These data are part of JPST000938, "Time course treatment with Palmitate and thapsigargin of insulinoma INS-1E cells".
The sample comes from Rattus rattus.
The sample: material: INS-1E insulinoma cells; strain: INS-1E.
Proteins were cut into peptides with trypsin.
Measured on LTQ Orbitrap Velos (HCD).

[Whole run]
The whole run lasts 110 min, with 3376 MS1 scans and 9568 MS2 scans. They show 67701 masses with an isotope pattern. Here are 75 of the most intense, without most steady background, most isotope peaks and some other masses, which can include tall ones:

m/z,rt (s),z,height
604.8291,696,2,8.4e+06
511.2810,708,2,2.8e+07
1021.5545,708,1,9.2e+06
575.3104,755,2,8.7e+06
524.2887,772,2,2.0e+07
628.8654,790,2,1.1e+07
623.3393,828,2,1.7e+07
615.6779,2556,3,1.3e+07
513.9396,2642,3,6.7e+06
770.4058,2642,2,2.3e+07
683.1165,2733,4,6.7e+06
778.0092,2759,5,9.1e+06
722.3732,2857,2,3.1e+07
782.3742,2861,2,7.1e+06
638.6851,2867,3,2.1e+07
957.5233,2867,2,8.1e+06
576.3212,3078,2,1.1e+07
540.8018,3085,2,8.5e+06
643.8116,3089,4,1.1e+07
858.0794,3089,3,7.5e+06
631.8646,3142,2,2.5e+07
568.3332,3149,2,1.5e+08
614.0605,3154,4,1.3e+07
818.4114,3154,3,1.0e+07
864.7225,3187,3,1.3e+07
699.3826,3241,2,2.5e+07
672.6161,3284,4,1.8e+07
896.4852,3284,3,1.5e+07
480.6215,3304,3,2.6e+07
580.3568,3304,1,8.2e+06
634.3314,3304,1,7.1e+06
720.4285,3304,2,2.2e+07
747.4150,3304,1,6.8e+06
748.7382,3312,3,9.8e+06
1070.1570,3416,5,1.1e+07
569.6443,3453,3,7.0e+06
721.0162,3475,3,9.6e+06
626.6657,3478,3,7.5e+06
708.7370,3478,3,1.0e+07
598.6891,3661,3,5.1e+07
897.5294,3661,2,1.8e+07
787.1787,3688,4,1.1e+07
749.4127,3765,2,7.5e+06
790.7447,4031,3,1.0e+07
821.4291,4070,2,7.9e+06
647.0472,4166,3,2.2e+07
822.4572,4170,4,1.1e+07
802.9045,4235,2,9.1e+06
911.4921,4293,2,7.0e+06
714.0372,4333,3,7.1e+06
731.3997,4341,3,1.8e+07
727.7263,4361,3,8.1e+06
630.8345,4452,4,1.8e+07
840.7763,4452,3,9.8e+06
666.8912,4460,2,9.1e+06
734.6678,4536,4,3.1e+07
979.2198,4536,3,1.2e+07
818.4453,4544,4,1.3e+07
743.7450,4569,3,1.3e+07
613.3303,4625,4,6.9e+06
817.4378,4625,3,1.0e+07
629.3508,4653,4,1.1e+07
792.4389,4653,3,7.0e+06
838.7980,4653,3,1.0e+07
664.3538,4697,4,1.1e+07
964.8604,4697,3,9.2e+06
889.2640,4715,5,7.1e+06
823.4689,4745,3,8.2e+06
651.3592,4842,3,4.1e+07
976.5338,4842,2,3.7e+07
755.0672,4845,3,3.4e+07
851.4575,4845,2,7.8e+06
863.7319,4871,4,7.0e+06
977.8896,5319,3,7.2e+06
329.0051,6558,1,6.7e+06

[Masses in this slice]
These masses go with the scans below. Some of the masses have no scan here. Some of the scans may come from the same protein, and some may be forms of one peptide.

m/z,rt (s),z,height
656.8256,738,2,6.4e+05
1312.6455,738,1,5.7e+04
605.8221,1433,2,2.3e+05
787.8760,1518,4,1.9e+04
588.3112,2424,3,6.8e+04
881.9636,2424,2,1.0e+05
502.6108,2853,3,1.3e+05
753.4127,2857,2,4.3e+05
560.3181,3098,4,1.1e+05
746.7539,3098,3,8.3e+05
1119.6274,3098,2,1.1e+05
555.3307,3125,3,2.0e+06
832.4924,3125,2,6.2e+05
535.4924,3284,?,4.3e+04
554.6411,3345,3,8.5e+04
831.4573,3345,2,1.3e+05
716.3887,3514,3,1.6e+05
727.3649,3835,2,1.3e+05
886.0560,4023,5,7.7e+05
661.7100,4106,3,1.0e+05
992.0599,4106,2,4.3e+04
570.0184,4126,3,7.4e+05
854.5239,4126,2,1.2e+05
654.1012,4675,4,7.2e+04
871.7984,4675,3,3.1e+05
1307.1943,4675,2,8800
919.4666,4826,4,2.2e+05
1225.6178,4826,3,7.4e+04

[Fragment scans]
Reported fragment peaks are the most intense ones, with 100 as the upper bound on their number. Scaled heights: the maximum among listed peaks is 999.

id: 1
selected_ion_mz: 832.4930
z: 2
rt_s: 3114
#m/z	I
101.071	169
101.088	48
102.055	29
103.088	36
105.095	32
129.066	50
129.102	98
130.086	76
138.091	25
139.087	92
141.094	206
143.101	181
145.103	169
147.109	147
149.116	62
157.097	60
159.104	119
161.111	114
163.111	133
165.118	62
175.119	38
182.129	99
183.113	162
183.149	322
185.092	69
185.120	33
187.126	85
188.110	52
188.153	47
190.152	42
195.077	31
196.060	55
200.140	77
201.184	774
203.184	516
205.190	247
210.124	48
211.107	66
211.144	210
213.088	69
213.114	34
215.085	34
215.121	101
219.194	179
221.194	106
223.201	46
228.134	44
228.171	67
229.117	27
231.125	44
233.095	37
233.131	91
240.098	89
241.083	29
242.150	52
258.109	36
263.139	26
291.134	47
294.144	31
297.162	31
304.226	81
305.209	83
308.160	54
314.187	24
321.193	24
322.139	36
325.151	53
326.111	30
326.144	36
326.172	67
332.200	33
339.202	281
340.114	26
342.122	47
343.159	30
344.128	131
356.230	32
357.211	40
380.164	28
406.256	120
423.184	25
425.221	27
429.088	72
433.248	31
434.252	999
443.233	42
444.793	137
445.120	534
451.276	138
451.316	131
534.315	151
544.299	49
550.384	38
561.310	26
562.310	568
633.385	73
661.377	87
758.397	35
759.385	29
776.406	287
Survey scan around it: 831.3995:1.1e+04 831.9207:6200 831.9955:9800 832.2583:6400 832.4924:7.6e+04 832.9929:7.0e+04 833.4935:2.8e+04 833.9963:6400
Sequences that fit:
#1 [iTRAQ8plex]-EQVDPLQVK[iTRAQ8plex] - 0.99
Protein: Microtubule-actin cross-linking factor 1 (Macf1, D3ZHV2, Rattus norvegicus)
Ion assignments:
  451.32 y1+
  550.38 y2+
  444.79 y5++
  434.25 b1+
  562.31 b2+
  661.38 b3+
  776.41 b4+
  544.30 b2-H2O+
  758.40 b4-H2O+
  759.39 b4-NH3+
  406.26 a1+
  534.32 a2+
  633.39 a3+
  326.17 int. DPL
  339.20 int. PLQ
  343.16 int. QVD
  101.07 immonium Q
  102.06 immonium E
  305.21 whole tag

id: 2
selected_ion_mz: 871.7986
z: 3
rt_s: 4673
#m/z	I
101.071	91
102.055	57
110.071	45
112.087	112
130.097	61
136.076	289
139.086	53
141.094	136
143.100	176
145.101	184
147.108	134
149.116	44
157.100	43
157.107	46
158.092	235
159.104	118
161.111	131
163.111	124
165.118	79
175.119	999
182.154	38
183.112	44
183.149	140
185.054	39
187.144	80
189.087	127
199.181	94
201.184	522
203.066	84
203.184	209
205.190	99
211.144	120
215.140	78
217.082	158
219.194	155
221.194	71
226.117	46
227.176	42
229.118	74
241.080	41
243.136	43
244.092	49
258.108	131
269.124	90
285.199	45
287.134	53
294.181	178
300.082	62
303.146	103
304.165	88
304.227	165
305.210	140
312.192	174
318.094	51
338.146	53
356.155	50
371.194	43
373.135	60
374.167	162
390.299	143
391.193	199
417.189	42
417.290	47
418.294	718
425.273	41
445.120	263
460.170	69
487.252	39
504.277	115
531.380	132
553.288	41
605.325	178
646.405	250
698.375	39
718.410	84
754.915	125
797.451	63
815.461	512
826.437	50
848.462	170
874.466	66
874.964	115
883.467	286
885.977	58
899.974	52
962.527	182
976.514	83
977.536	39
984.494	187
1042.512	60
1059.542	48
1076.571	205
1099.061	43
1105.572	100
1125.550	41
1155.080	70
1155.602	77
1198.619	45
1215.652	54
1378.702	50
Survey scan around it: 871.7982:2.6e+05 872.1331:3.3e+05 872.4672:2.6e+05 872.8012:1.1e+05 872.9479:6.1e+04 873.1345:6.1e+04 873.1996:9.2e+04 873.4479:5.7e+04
Sequences that fit:
#1 [iTRAQ8plex]-LLDSDQELYRNFPLTISER - 0.99
Protein: Beta-adrenergic receptor kinase 1 (Grk2, P26817, Rattus norvegicus)
Ion assignments:
  175.12 y1+
  304.17 y2+
  391.19 y3+
  504.28 y4+
  605.33 y5+
  718.41 y6+
  815.46 y7+
  962.53 y8+
  1076.57 y9+
  698.38 y11++
  754.92 y12++
  883.47 y14++
  984.49 y16++
  418.29 b1+
  531.38 b2+
  646.41 b3+
  848.46 b5+
  976.51 b6+
  1105.57 b7+
  826.44 b11++
  899.97 b12++
  1155.60 b17++
  157.11 y1-H2O+
  158.09 y1-NH3+
  287.13 y2-NH3+
  374.17 y3-NH3+
  487.25 y4-NH3+
  797.45 y7-H2O+
  1059.54 y9-NH3+
  1215.65 y10-NH3+
  1378.70 y11-NH3+
  874.47 y14-H2O++
  874.96 y14-NH3++
  390.30 a1+
  183.15 int. PL-CO
  185.05 int. DS-H2O
  187.14 int. LT-CO
  189.09 int. SE-CO
  203.07 int. DS
  211.14 int. PL
  215.14 int. LT
  217.08 int. SE
  229.12 int. LD
  243.14 int. EL
  244.09 int. DQ
  258.11 int. QE
  294.18 int. PLT-H2O
  300.08 int. DSD-H2O
  312.19 int. PLT
  318.09 int. DSD
  371.19 int. QEL
  373.14 int. DQE
  425.27 int. PLTI
  460.17 int. SDQE
  101.07 immonium Q
  102.06 immonium E
  112.09 immonium R-NH3
  136.08 immonium Y
  305.21 whole tag

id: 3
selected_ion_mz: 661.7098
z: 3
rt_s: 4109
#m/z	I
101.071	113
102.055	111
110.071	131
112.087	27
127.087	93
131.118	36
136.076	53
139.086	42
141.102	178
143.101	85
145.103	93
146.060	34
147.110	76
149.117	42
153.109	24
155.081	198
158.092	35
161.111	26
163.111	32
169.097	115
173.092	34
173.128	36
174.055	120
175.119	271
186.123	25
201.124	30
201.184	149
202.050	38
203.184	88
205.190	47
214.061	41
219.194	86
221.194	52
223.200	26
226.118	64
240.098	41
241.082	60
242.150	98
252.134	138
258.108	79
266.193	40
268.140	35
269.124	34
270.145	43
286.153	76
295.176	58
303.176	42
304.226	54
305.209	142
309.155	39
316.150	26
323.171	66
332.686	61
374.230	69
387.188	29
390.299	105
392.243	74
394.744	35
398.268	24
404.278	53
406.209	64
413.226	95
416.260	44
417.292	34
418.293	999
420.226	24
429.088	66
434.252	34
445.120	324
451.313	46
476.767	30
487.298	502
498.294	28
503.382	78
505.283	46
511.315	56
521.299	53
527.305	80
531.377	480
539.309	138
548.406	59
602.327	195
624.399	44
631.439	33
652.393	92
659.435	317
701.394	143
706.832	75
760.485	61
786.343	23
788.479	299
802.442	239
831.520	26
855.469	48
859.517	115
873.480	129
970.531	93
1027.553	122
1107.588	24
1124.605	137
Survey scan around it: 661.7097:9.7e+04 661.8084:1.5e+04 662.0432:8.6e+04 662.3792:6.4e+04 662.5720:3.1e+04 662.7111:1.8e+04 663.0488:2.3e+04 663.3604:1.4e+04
Sequences that fit:
#1 [iTRAQ8plex]-LLQEAPGPATVDALQR - 0.99
Protein: Adaptor related protein complex 5 subunit zeta 1 (AABR07035428.2, A0ABK0LWU2, Rattus norvegicus)
Ion assignments:
  175.12 y1+
  303.18 y2+
  416.26 y3+
  487.30 y4+
  602.33 y5+
  701.39 y6+
  802.44 y7+
  873.48 y8+
  970.53 y9+
  1027.55 y10+
  1124.61 y11+
  418.29 b1+
  531.38 b2+
  659.44 b3+
  788.48 b4+
  859.52 b5+
  158.09 y1-NH3+
  286.15 y2-NH3+
  855.47 y8-H2O+
  476.77 y9-H2O++
  1107.59 y11-NH3+
  390.30 a1+
  503.38 a2+
  631.44 a3+
  760.49 a4+
  831.52 a5+
  127.09 int. PG-CO
  141.10 int. AP-CO
  155.08 int. PG
  169.10 int. AP
  173.09 int. AT
  173.13 int. TV-CO
  201.12 int. TV
  226.12 int. APG
  240.10 int. QE-H2O
  242.15 int. LQ
  252.13 int. PGP
  258.11 int. QE
  270.15 int. PAT
  316.15 int. TVD
  323.17 int. APGP
  387.19 int. ATVD
  101.07 immonium Q
  102.06 immonium E
  112.09 immonium R-NH3
  305.21 whole tag

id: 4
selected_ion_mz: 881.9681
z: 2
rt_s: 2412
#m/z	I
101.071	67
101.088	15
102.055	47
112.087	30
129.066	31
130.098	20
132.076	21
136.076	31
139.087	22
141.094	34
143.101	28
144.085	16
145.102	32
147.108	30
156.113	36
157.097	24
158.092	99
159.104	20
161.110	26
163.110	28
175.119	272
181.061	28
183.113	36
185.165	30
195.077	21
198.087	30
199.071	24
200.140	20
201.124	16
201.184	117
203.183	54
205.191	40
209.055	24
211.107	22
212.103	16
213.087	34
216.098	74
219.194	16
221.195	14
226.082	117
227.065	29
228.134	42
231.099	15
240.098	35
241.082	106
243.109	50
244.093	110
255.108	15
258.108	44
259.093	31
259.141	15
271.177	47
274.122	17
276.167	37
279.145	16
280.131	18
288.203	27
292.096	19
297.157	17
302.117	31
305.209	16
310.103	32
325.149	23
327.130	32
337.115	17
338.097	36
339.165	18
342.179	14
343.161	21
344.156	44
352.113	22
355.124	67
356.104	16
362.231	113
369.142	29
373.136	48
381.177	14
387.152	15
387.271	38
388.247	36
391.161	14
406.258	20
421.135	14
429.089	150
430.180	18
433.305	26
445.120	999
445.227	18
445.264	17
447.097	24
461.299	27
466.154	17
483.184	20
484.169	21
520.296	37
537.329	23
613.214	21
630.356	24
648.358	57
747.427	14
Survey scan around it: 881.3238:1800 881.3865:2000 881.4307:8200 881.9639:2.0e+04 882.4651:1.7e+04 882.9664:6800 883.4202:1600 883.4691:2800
Sequences that fit:
#1 [iTRAQ8plex]-TNQVQEENEVLR - 0.90
Protein: WD repeat-containing protein 91 (Wdr91, B2RYI0, Rattus norvegicus)
Ion assignments:
  175.12 y1+
  288.20 y2+
  387.27 y3+
  630.36 y5+
  406.26 b1+
  520.30 b2+
  648.36 b3+
  747.43 b4+
  158.09 y1-NH3+
  271.18 y2-NH3+
  101.07 immonium Q
  102.06 immonium E
  112.09 immonium R-NH3
  305.21 whole tag

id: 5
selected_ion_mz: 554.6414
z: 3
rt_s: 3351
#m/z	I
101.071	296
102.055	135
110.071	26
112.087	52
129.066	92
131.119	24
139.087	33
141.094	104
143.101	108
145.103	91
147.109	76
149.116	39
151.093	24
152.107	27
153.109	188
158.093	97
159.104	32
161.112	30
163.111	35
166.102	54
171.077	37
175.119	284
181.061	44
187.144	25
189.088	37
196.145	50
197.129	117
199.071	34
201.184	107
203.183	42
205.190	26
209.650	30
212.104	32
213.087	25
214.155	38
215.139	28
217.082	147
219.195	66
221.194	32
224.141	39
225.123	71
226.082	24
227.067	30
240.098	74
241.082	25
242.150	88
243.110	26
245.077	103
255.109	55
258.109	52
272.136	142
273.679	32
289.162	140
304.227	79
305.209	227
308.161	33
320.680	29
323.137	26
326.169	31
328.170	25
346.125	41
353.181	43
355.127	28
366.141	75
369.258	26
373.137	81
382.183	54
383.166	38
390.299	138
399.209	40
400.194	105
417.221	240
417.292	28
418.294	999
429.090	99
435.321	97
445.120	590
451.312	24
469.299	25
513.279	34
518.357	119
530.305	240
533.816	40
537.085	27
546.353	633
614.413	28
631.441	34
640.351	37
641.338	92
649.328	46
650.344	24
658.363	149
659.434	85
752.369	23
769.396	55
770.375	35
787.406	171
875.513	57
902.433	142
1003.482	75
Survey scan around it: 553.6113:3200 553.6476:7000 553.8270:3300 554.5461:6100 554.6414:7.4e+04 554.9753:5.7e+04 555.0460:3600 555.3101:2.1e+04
Sequences that fit:
#1 [iTRAQ8plex]-LQLTDEQLQNR - 0.99
Protein: von Willebrand factor A domain-containing protein 8 (Vwa8, A0A0G2K3W1, Rattus norvegicus)
Ion assignments:
  175.12 y1+
  289.16 y2+
  417.22 y3+
  530.31 y4+
  658.36 y5+
  787.41 y6+
  902.43 y7+
  1003.48 y8+
  418.29 b1+
  546.35 b2+
  659.43 b3+
  875.51 b5+
  158.09 y1-NH3+
  272.14 y2-NH3+
  399.21 y3-H2O+
  400.19 y3-NH3+
  513.28 y4-NH3+
  641.34 y5-NH3+
  769.40 y6-H2O+
  770.38 y6-NH3+
  390.30 a1+
  518.36 a2+
  631.44 a3+
  187.14 int. LT-CO
  189.09 int. TD-CO
  197.13 int. LT-H2O
  199.07 int. TD-H2O
  214.16 int. QL-CO
  215.14 int. LT
  217.08 int. TD
  227.07 int. DE-H2O
  240.10 int. EQ-H2O
  242.15 int. QL
  243.11 int. QN
  245.08 int. DE
  258.11 int. EQ
  346.13 int. TDE
  355.13 int. DEQ-H2O
  373.14 int. DEQ
  101.07 immonium Q
  102.06 immonium E
  112.09 immonium R-NH3
  305.21 whole tag

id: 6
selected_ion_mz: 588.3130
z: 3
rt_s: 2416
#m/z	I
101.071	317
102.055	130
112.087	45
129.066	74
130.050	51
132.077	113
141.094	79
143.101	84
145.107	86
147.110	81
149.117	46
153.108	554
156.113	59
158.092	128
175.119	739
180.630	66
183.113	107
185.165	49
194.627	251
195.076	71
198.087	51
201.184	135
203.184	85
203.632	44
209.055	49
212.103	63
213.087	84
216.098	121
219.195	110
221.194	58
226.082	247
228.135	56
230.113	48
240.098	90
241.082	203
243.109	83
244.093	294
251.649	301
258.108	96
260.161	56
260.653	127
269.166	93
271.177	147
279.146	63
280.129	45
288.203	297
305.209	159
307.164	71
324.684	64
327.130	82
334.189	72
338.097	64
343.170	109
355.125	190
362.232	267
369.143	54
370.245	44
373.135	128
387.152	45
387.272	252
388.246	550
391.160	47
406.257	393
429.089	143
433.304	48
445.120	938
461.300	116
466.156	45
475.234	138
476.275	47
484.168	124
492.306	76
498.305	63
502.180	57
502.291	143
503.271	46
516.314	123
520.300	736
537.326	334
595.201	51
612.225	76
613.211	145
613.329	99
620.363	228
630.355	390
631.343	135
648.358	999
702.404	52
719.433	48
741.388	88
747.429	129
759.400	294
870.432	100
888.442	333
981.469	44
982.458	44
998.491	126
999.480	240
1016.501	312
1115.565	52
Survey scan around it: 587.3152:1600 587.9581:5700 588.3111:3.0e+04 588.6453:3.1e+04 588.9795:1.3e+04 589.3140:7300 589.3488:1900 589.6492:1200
Same neutral mass as scan 4, at another charge and at about the same time. The peaks in common include scan 4's b1+, b2+, b3+, b4+, y1+, y2+, y3+ and y5+.
Sequences that fit:
#1 [iTRAQ8plex]-TNQVQEENEVLR - 0.99
Protein: WD repeat-containing protein 91 (Wdr91, B2RYI0, Rattus norvegicus)
Ion assignments:
  175.12 y1+
  288.20 y2+
  387.27 y3+
  516.31 y4+
  630.36 y5+
  759.40 y6+
  888.44 y7+
  1016.50 y8+
  1115.57 y9+
  406.26 b1+
  520.30 b2+
  648.36 b3+
  747.43 b4+
  158.09 y1-NH3+
  271.18 y2-NH3+
  370.25 y3-NH3+
  498.31 y4-H2O+
  613.33 y5-NH3+
  307.16 y5-NH3++
  741.39 y6-H2O+
  870.43 y7-H2O+
  998.49 y8-H2O+
  999.48 y8-NH3+
  502.29 b2-H2O+
  503.27 b2-NH3+
  492.31 a2+
  620.36 a3+
  719.43 a4+
  216.10 int. EN-CO
  226.08 int. EN-H2O
  228.14 int. QV
  230.11 int. QE-CO
  240.10 int. QE-H2O
  243.11 int. NQ
  244.09 int. EN
  258.11 int. QE
  355.13 int. EEN-H2O
  369.14 int. QEE-H2O
  373.14 int. EEN
  387.15 int. QEE
  502.18 int. EENE
  101.07 immonium Q
  102.06 immonium E
  112.09 immonium R-NH3
  305.21 whole tag

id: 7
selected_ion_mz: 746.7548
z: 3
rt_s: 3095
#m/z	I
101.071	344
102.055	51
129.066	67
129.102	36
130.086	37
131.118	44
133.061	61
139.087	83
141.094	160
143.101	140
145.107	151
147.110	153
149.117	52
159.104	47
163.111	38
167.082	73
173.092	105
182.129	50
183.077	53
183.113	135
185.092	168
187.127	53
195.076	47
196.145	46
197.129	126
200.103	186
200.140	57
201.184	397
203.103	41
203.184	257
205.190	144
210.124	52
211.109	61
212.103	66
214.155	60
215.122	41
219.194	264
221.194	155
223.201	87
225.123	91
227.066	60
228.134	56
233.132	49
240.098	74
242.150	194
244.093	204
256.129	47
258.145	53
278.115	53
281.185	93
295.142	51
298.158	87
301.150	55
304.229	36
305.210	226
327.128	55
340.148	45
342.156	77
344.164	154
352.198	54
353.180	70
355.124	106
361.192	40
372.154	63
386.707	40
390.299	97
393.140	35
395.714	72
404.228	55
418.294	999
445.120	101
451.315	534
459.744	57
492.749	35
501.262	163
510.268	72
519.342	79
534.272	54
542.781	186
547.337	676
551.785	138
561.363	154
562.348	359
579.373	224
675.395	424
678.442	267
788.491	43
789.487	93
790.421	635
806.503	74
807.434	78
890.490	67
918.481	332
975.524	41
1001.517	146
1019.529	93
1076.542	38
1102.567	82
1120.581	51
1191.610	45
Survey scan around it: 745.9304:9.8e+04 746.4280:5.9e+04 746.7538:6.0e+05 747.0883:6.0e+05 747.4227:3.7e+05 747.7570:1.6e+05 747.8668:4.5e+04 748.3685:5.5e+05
Sequences that fit:
#1 [iTRAQ8plex]-LEQDQTTAQLQVQK[iTRAQ8plex] - 0.99
Protein: Microtubule-actin cross-linking factor 1 (Macf1, D3ZHV2, Rattus norvegicus)
Ion assignments:
  451.32 y1+
  579.37 y2+
  678.44 y3+
  806.50 y4+
  418.29 b1+
  547.34 b2+
  675.40 b3+
  790.42 b4+
  918.48 b5+
  1019.53 b6+
  1120.58 b7+
  1191.61 b8+
  561.36 y2-H2O+
  562.35 y2-NH3+
  788.49 y4-H2O+
  1001.52 b6-H2O+
  1102.57 b7-H2O+
  390.30 a1+
  519.34 a2+
  890.49 a5+
  173.09 int. TA
  185.09 int. TT-H2O
  200.10 int. AQ
  200.14 int. QV-CO
  203.10 int. TT
  214.16 int. QL-CO
  228.13 int. QV
  242.15 int. QL
  244.09 int. QD
  301.15 int. TAQ
  372.15 int. QDQ
  101.07 immonium Q
  102.06 immonium E
  305.21 whole tag

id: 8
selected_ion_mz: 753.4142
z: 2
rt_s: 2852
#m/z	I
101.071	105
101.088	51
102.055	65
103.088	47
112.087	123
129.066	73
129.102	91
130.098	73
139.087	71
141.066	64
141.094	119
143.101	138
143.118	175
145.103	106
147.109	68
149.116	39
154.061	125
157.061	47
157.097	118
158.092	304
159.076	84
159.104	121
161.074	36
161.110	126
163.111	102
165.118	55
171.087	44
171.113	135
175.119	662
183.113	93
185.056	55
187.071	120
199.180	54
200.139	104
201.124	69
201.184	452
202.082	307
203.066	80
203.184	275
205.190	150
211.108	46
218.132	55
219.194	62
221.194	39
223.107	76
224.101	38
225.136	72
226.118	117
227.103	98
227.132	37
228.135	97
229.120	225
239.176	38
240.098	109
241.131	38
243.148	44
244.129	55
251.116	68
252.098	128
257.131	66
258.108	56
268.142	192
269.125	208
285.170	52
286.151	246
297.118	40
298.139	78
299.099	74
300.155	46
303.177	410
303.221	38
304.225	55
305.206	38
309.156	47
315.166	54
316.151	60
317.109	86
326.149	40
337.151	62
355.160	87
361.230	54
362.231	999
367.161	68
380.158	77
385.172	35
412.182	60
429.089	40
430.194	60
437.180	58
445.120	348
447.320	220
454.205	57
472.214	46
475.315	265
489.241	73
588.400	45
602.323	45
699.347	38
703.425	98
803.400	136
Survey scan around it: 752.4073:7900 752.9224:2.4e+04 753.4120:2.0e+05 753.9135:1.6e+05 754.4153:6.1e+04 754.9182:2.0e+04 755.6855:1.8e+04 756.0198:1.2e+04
Sequences that fit:
#1 [iTRAQ8plex]-GIIDSNIGEQR - 0.99
Protein: Plasma membrane calcium-transporting ATPase 4 (Atp2b4, Q64542, Rattus norvegicus)
Ion assignments:
  175.12 y1+
  303.18 y2+
  489.24 y4+
  602.32 y5+
  803.40 y7+
  362.23 b1+
  475.32 b2+
  588.40 b3+
  703.43 b4+
  158.09 y1-NH3+
  285.17 y2-H2O+
  286.15 y2-NH3+
  472.21 y4-NH3+
  699.35 y6-NH3+
  447.32 a2+
  298.14 int. IDS-H2O
  299.10 int. DSN-H2O
  300.16 int. IGE
  315.17 int. SNI
  316.15 int. IDS
  317.11 int. DSN
  430.19 int. IDSN
  101.07 immonium Q
  102.06 immonium E
  112.09 immonium R-NH3
  305.21 whole tag

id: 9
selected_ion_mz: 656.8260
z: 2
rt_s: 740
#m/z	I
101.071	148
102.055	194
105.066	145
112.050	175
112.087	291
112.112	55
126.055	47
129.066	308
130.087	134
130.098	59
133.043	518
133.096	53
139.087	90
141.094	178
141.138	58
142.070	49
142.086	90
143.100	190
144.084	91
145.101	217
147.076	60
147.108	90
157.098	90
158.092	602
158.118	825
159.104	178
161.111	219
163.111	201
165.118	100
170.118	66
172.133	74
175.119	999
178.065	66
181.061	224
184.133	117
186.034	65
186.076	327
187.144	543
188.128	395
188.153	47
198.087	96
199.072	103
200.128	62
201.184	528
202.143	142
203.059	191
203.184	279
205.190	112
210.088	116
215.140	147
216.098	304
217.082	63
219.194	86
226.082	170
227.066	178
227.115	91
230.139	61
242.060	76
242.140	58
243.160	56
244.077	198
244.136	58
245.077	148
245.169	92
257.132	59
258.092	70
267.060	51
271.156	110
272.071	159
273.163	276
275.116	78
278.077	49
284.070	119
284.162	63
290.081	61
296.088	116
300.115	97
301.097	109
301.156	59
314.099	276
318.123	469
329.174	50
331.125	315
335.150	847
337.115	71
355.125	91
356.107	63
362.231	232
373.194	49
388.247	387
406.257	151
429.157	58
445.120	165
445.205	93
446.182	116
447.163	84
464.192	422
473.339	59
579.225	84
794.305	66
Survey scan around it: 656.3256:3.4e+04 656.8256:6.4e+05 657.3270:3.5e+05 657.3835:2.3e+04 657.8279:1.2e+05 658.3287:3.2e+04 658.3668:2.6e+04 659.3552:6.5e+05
Sequences that fit:
#1 [iTRAQ8plex]-TLSQDEC[Carbamidomethyl]R - 0.99
Protein: Pleckstrin homology domain containing A5 (Plekha5, A0ABK0LHI0, Rattus norvegicus)
Ion assignments:
  175.12 y1+
  335.15 y2+
  464.19 y3+
  579.23 y4+
  794.31 y6+
  406.26 b1+
  158.09 y1-NH3+
  318.12 y2-NH3+
  446.18 y3-H2O+
  447.16 y3-NH3+
  445.21 y7-H2O++
  331.13 int. SQD
  101.07 immonium Q
  102.06 immonium E
  112.09 immonium R-NH3
  133.04 immonium C(cam)

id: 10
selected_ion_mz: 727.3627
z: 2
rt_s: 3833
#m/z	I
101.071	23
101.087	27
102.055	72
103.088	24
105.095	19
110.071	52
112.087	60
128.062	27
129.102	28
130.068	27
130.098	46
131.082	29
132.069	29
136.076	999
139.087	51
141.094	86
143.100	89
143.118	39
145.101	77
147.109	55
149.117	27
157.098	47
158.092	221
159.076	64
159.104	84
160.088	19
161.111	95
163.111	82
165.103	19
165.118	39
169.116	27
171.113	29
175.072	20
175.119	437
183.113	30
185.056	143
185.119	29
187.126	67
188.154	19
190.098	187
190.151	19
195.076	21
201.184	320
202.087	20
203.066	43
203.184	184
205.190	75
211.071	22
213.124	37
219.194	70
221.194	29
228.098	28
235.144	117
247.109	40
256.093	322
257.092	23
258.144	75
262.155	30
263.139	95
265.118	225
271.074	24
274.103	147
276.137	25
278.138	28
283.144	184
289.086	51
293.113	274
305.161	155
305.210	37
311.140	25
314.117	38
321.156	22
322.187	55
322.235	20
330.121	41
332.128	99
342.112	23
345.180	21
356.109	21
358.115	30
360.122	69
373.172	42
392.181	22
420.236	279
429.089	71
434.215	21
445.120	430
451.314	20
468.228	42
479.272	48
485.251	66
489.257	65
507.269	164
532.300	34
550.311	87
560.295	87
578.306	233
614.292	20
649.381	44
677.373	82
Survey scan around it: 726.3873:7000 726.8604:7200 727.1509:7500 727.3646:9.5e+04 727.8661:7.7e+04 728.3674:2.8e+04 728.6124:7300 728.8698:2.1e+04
Sequences that fit:
#1 [iTRAQ8plex]-DSAVYEYFR - 0.99
Protein: Glutamate receptor ionotropic, delta-1 (Grid1, Q62640, Rattus norvegicus)
Ion assignments:
  175.12 y1+
  322.19 y2+
  485.25 y3+
  614.29 y4+
  420.24 b1+
  507.27 b2+
  578.31 b3+
  677.37 b4+
  158.09 y1-NH3+
  305.16 y2-NH3+
  468.23 y3-NH3+
  489.26 b2-H2O+
  560.30 b3-H2O+
  479.27 a2+
  550.31 a3+
  649.38 a4+
  258.14 int. SAV
  392.18 int. VYE
  102.06 immonium E
  112.09 immonium R-NH3
  136.08 immonium Y
  305.21 whole tag

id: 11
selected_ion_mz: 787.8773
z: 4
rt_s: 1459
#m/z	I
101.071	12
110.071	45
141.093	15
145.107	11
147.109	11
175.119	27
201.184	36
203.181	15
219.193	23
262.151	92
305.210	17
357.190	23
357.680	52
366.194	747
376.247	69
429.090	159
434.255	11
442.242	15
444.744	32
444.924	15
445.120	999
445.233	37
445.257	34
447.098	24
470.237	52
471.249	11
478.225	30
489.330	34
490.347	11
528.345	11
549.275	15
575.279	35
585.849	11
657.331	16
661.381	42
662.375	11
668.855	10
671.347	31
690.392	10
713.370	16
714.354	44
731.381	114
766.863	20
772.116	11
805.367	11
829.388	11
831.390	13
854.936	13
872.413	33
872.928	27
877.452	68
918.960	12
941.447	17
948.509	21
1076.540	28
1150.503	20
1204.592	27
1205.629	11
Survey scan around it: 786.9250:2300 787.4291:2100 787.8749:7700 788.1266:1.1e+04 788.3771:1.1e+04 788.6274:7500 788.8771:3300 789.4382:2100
Sequences that fit:
#1 [iTRAQ8plex]-ALGDTDAQQHM[Oxidation]QGVQETATDPRSESR - 0.99
Protein: Hyccin PI4KA lipid kinase complex subunit 1 (Hycc1, A0A0G2K3C7, Rattus norvegicus)
Ion assignments:
  175.12 y1+
  262.15 y2+
  478.23 y4+
  731.38 y6+
  366.19 y6++
  766.86 y14++
  376.25 b1+
  489.33 b2+
  661.38 b4+
  877.45 b6+
  948.51 b7+
  1076.54 b8+
  1204.59 b9+
  671.35 b10++
  713.37 y6-H2O+
  714.35 y6-NH3+
  357.19 y6-H2O++
  357.68 y6-NH3++
  829.39 y7-NH3+
  528.35 b3-H2O+
  470.24 int. TDPR
  101.07 immonium Q
  110.07 immonium H
  305.21 whole tag
  662.38 b4+ 13C

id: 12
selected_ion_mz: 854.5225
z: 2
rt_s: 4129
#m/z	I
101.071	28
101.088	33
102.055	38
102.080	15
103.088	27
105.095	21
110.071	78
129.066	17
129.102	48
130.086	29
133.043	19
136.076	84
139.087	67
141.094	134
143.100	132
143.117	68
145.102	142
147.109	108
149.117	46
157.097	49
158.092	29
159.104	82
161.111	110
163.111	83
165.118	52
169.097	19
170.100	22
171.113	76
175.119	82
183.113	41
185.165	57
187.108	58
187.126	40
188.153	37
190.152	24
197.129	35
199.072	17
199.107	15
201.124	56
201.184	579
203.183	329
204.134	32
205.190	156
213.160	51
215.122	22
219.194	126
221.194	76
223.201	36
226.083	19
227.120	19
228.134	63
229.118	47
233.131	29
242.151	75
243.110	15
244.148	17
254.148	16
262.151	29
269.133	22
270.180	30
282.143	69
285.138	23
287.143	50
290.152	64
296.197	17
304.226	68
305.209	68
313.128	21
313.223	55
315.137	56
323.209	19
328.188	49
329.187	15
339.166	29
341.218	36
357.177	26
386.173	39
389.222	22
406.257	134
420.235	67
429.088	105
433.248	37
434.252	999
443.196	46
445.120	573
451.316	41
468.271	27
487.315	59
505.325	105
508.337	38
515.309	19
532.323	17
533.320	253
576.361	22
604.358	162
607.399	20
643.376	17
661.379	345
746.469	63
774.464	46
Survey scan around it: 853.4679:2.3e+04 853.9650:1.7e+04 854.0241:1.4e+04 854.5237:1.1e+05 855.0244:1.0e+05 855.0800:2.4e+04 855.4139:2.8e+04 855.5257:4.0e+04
Sequences that fit:
#1 [iTRAQ8plex]-EVAGIVLDVGK[iTRAQ8plex] - 0.99
Protein: Crystallin zeta like 1 (Cryzl1, Q5XI39, Rattus norvegicus)
Ion assignments:
  451.32 y1+
  508.34 y2+
  607.40 y3+
  434.25 b1+
  533.32 b2+
  604.36 b3+
  661.38 b4+
  774.46 b5+
  515.31 b2-H2O+
  406.26 a1+
  505.33 a2+
  576.36 a3+
  746.47 a5+
  228.13 int. VAG
  242.15 int. AGI
  270.18 int. GIV
  328.19 int. VLD
  341.22 int. VAGI
  102.06 immonium E
  305.21 whole tag
  329.19 int. VLD 13C

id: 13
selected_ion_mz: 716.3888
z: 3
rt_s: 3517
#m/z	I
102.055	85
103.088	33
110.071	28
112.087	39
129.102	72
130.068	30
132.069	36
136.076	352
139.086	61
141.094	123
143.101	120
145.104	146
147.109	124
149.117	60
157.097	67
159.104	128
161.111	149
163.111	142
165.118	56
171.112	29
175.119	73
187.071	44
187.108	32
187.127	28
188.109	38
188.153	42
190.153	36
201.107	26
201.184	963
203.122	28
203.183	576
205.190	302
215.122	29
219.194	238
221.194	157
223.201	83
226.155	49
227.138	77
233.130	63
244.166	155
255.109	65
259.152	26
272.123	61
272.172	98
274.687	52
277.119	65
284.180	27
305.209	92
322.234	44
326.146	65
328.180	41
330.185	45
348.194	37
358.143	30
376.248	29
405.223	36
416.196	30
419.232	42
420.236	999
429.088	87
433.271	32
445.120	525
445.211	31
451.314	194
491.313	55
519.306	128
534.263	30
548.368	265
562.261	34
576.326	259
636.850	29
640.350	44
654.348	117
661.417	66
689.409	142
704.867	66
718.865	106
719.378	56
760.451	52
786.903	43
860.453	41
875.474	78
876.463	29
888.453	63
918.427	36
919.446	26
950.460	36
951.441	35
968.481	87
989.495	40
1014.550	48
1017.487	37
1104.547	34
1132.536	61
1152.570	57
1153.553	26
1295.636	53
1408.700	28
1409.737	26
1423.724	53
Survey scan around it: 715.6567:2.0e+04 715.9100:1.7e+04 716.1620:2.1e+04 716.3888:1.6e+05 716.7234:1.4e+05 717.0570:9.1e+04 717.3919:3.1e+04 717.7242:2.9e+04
Sequences that fit:
#1 [iTRAQ8plex]-DVGLADRFEEYPK[iTRAQ8plex] - 0.99
Protein: N(6)-adenosine-methyltransferase non-catalytic subunit METTL14 (Mettl14, A6HVI9, Rattus norvegicus)
Ion assignments:
  451.31 y1+
  548.37 y2+
  274.69 y2++
  636.85 y7++
  420.24 b1+
  519.31 b2+
  576.33 b3+
  689.41 b4+
  760.45 b5+
  875.47 b6+
  654.35 b9++
  718.87 b10++
  1014.55 b7-NH3+
  491.31 a2+
  661.42 a4+
  562.26 int. RFEE
  102.06 immonium E
  112.09 immonium R-NH3
  136.08 immonium Y
  305.21 whole tag
  719.38 b10++ 13C
  876.46 b6+ 13C

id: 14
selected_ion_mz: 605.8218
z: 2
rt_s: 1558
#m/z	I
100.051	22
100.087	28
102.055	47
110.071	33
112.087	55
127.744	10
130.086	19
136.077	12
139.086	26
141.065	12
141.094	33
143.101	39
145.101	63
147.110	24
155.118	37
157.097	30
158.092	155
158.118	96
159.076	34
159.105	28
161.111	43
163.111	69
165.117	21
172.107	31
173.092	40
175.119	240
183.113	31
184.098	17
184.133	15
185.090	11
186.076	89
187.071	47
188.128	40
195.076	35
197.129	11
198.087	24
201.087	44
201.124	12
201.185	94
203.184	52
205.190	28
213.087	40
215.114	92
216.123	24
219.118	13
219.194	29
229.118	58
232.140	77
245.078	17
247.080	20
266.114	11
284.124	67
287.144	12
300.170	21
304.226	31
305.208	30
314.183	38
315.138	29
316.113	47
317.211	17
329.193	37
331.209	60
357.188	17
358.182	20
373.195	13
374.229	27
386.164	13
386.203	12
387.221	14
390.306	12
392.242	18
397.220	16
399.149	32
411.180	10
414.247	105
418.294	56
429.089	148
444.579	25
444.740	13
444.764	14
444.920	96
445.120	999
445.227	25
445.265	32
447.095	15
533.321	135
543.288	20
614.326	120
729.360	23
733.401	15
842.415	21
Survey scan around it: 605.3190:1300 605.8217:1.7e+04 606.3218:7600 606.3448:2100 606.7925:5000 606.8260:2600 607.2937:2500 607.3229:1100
Sequences that fit:
#1 [iTRAQ8plex]-IDAEM[Oxidation]VGR - 0.99
Protein: Uridine 5'-monophosphate synthase (Umps, A0ABK0M2N2, Rattus norvegicus)
Ion assignments:
  175.12 y1+
  232.14 y2+
  331.21 y3+
  418.29 b1+
  533.32 b2+
  733.40 b4+
  158.09 y1-NH3+
  215.11 y2-NH3+
  314.18 y3-NH3+
  414.25 y4-CH4SO+
  543.29 y5-CH4SO+
  614.33 y6-CH4SO+
  729.36 y7-CH4SO+
  390.31 a1+
  102.06 immonium E
  112.09 immonium R-NH3
  305.21 whole tag

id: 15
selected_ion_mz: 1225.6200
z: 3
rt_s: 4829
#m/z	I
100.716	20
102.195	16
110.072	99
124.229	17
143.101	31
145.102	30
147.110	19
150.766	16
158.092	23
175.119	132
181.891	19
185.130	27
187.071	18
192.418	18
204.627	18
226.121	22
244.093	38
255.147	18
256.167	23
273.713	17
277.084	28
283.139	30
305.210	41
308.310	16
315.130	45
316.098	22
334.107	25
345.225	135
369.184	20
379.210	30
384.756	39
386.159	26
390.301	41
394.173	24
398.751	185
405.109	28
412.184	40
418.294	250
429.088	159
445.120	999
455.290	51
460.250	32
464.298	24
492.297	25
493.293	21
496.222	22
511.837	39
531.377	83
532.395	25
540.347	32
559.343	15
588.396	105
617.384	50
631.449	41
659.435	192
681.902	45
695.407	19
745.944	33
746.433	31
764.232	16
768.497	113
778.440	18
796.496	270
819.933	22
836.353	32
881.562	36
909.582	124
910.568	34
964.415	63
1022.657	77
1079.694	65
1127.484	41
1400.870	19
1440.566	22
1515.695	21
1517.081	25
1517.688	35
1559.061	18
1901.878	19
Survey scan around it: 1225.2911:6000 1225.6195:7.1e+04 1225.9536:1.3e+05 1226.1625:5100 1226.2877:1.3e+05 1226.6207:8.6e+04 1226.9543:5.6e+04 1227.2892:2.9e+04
Sequences that fit:
#1 [iTRAQ8plex]-ILGAHILGPGAGEM[Oxidation]VNEAALALEYGASC[Carbamidomethyl]EDVAR - 0.99
Protein: Dihydrolipoyl dehydrogenase, mitochondrial (Dld, Q6P6R2, Rattus norvegicus)
Ion assignments:
  175.12 y1+
  345.23 y3+
  460.25 y4+
  836.35 y7+
  964.42 y9+
  1127.48 y10+
  418.29 b1+
  531.38 b2+
  588.40 b3+
  659.44 b4+
  796.50 b5+
  398.75 b5++
  909.58 b6+
  455.29 b6++
  1022.66 b7+
  511.84 b7++
  1079.69 b8+
  540.35 b8++
  617.38 b10++
  745.94 b13++
  158.09 y1-NH3+
  390.30 a1+
  631.45 a4+
  768.50 a5+
  185.13 int. AL
  187.07 int. GE
  226.12 int. PGA
  244.09 int. NE
  256.17 int. AAL
  277.08 int. EM[Oxidation]
  283.14 int. GPGA
  315.13 int. NEA
  316.10 int. GEM[Oxidation]-H2O
  334.11 int. GEM[Oxidation]
  379.21 int. LGAH
  405.11 int. C[Carbamidomethyl]ED
  412.18 int. PGAGE
  110.07 immonium H
  305.21 whole tag

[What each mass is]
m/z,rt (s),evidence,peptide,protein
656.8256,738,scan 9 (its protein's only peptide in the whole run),[iTRAQ8plex]-TLSQDEC[Carbamidomethyl]R,Plekha5 (rests on one peptide)
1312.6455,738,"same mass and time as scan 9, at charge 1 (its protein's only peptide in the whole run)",[iTRAQ8plex]-TLSQDEC[Carbamidomethyl]R,Plekha5 (rests on one peptide)
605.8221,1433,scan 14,[iTRAQ8plex]-IDAEM[Oxidation]VGR,Umps
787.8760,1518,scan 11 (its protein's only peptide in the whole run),[iTRAQ8plex]-ALGDTDAQQHM[Oxidation]QGVQETATDPRSESR,Hycc1 (rests on one peptide)
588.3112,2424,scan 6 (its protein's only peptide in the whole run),[iTRAQ8plex]-TNQVQEENEVLR,Wdr91 (rests on one peptide)
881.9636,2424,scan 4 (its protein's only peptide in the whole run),[iTRAQ8plex]-TNQVQEENEVLR,Wdr91 (rests on one peptide)
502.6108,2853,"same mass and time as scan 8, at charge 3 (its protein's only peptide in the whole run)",[iTRAQ8plex]-GIIDSNIGEQR,Atp2b4 (rests on one peptide)
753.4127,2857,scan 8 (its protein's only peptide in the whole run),[iTRAQ8plex]-GIIDSNIGEQR,Atp2b4 (rests on one peptide)
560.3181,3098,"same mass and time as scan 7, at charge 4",[iTRAQ8plex]-LEQDQTTAQLQVQK[iTRAQ8plex],Macf1
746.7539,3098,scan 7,[iTRAQ8plex]-LEQDQTTAQLQVQK[iTRAQ8plex],Macf1
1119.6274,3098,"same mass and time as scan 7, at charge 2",[iTRAQ8plex]-LEQDQTTAQLQVQK[iTRAQ8plex],Macf1
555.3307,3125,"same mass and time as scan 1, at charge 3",[iTRAQ8plex]-EQVDPLQVK[iTRAQ8plex],Macf1
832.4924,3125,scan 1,[iTRAQ8plex]-EQVDPLQVK[iTRAQ8plex],Macf1
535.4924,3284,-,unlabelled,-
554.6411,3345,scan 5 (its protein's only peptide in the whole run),[iTRAQ8plex]-LQLTDEQLQNR,Vwa8 (rests on one peptide)
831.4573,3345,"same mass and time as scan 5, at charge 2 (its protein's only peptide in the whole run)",[iTRAQ8plex]-LQLTDEQLQNR,Vwa8 (rests on one peptide)
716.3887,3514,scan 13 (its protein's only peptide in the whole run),[iTRAQ8plex]-DVGLADRFEEYPK[iTRAQ8plex],Mettl14 (rests on one peptide)
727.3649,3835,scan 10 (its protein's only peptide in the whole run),[iTRAQ8plex]-DSAVYEYFR,Grid1 (rests on one peptide)
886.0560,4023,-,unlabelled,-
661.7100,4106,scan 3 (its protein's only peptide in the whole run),[iTRAQ8plex]-LLQEAPGPATVDALQR,Adaptor related protein complex 5 subunit zeta 1 (A0ABK0LWU2) (rests on one peptide)
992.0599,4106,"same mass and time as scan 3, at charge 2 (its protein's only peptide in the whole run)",[iTRAQ8plex]-LLQEAPGPATVDALQR,Adaptor related protein complex 5 subunit zeta 1 (A0ABK0LWU2) (rests on one peptide)
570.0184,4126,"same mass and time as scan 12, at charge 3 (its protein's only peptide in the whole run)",[iTRAQ8plex]-EVAGIVLDVGK[iTRAQ8plex],Cryzl1 (rests on one peptide)
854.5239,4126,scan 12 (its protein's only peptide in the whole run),[iTRAQ8plex]-EVAGIVLDVGK[iTRAQ8plex],Cryzl1 (rests on one peptide)
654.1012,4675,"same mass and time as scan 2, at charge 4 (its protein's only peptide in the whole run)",[iTRAQ8plex]-LLDSDQELYRNFPLTISER,Grk2 (rests on one peptide)
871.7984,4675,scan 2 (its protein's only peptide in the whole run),[iTRAQ8plex]-LLDSDQELYRNFPLTISER,Grk2 (rests on one peptide)
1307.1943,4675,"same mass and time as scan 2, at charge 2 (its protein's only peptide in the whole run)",[iTRAQ8plex]-LLDSDQELYRNFPLTISER,Grk2 (rests on one peptide)
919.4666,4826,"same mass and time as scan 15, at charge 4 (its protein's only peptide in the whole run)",[iTRAQ8plex]-ILGAHILGPGAGEM[Oxidation]VNEAALALEYGASC[Carbamidomethyl]EDVAR,Dld (rests on one peptide)
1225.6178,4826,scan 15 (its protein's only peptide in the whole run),[iTRAQ8plex]-ILGAHILGPGAGEM[Oxidation]VNEAALALEYGASC[Carbamidomethyl]EDVAR,Dld (rests on one peptide)

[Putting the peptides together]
- Scans 1 and 7: 2 peptides of Microtubule-actin cross-linking factor 1 (Macf1, D3ZHV2, Rattus norvegicus). These scans cover residues 3215-3223 and 3744-3757 of its 5430 residues.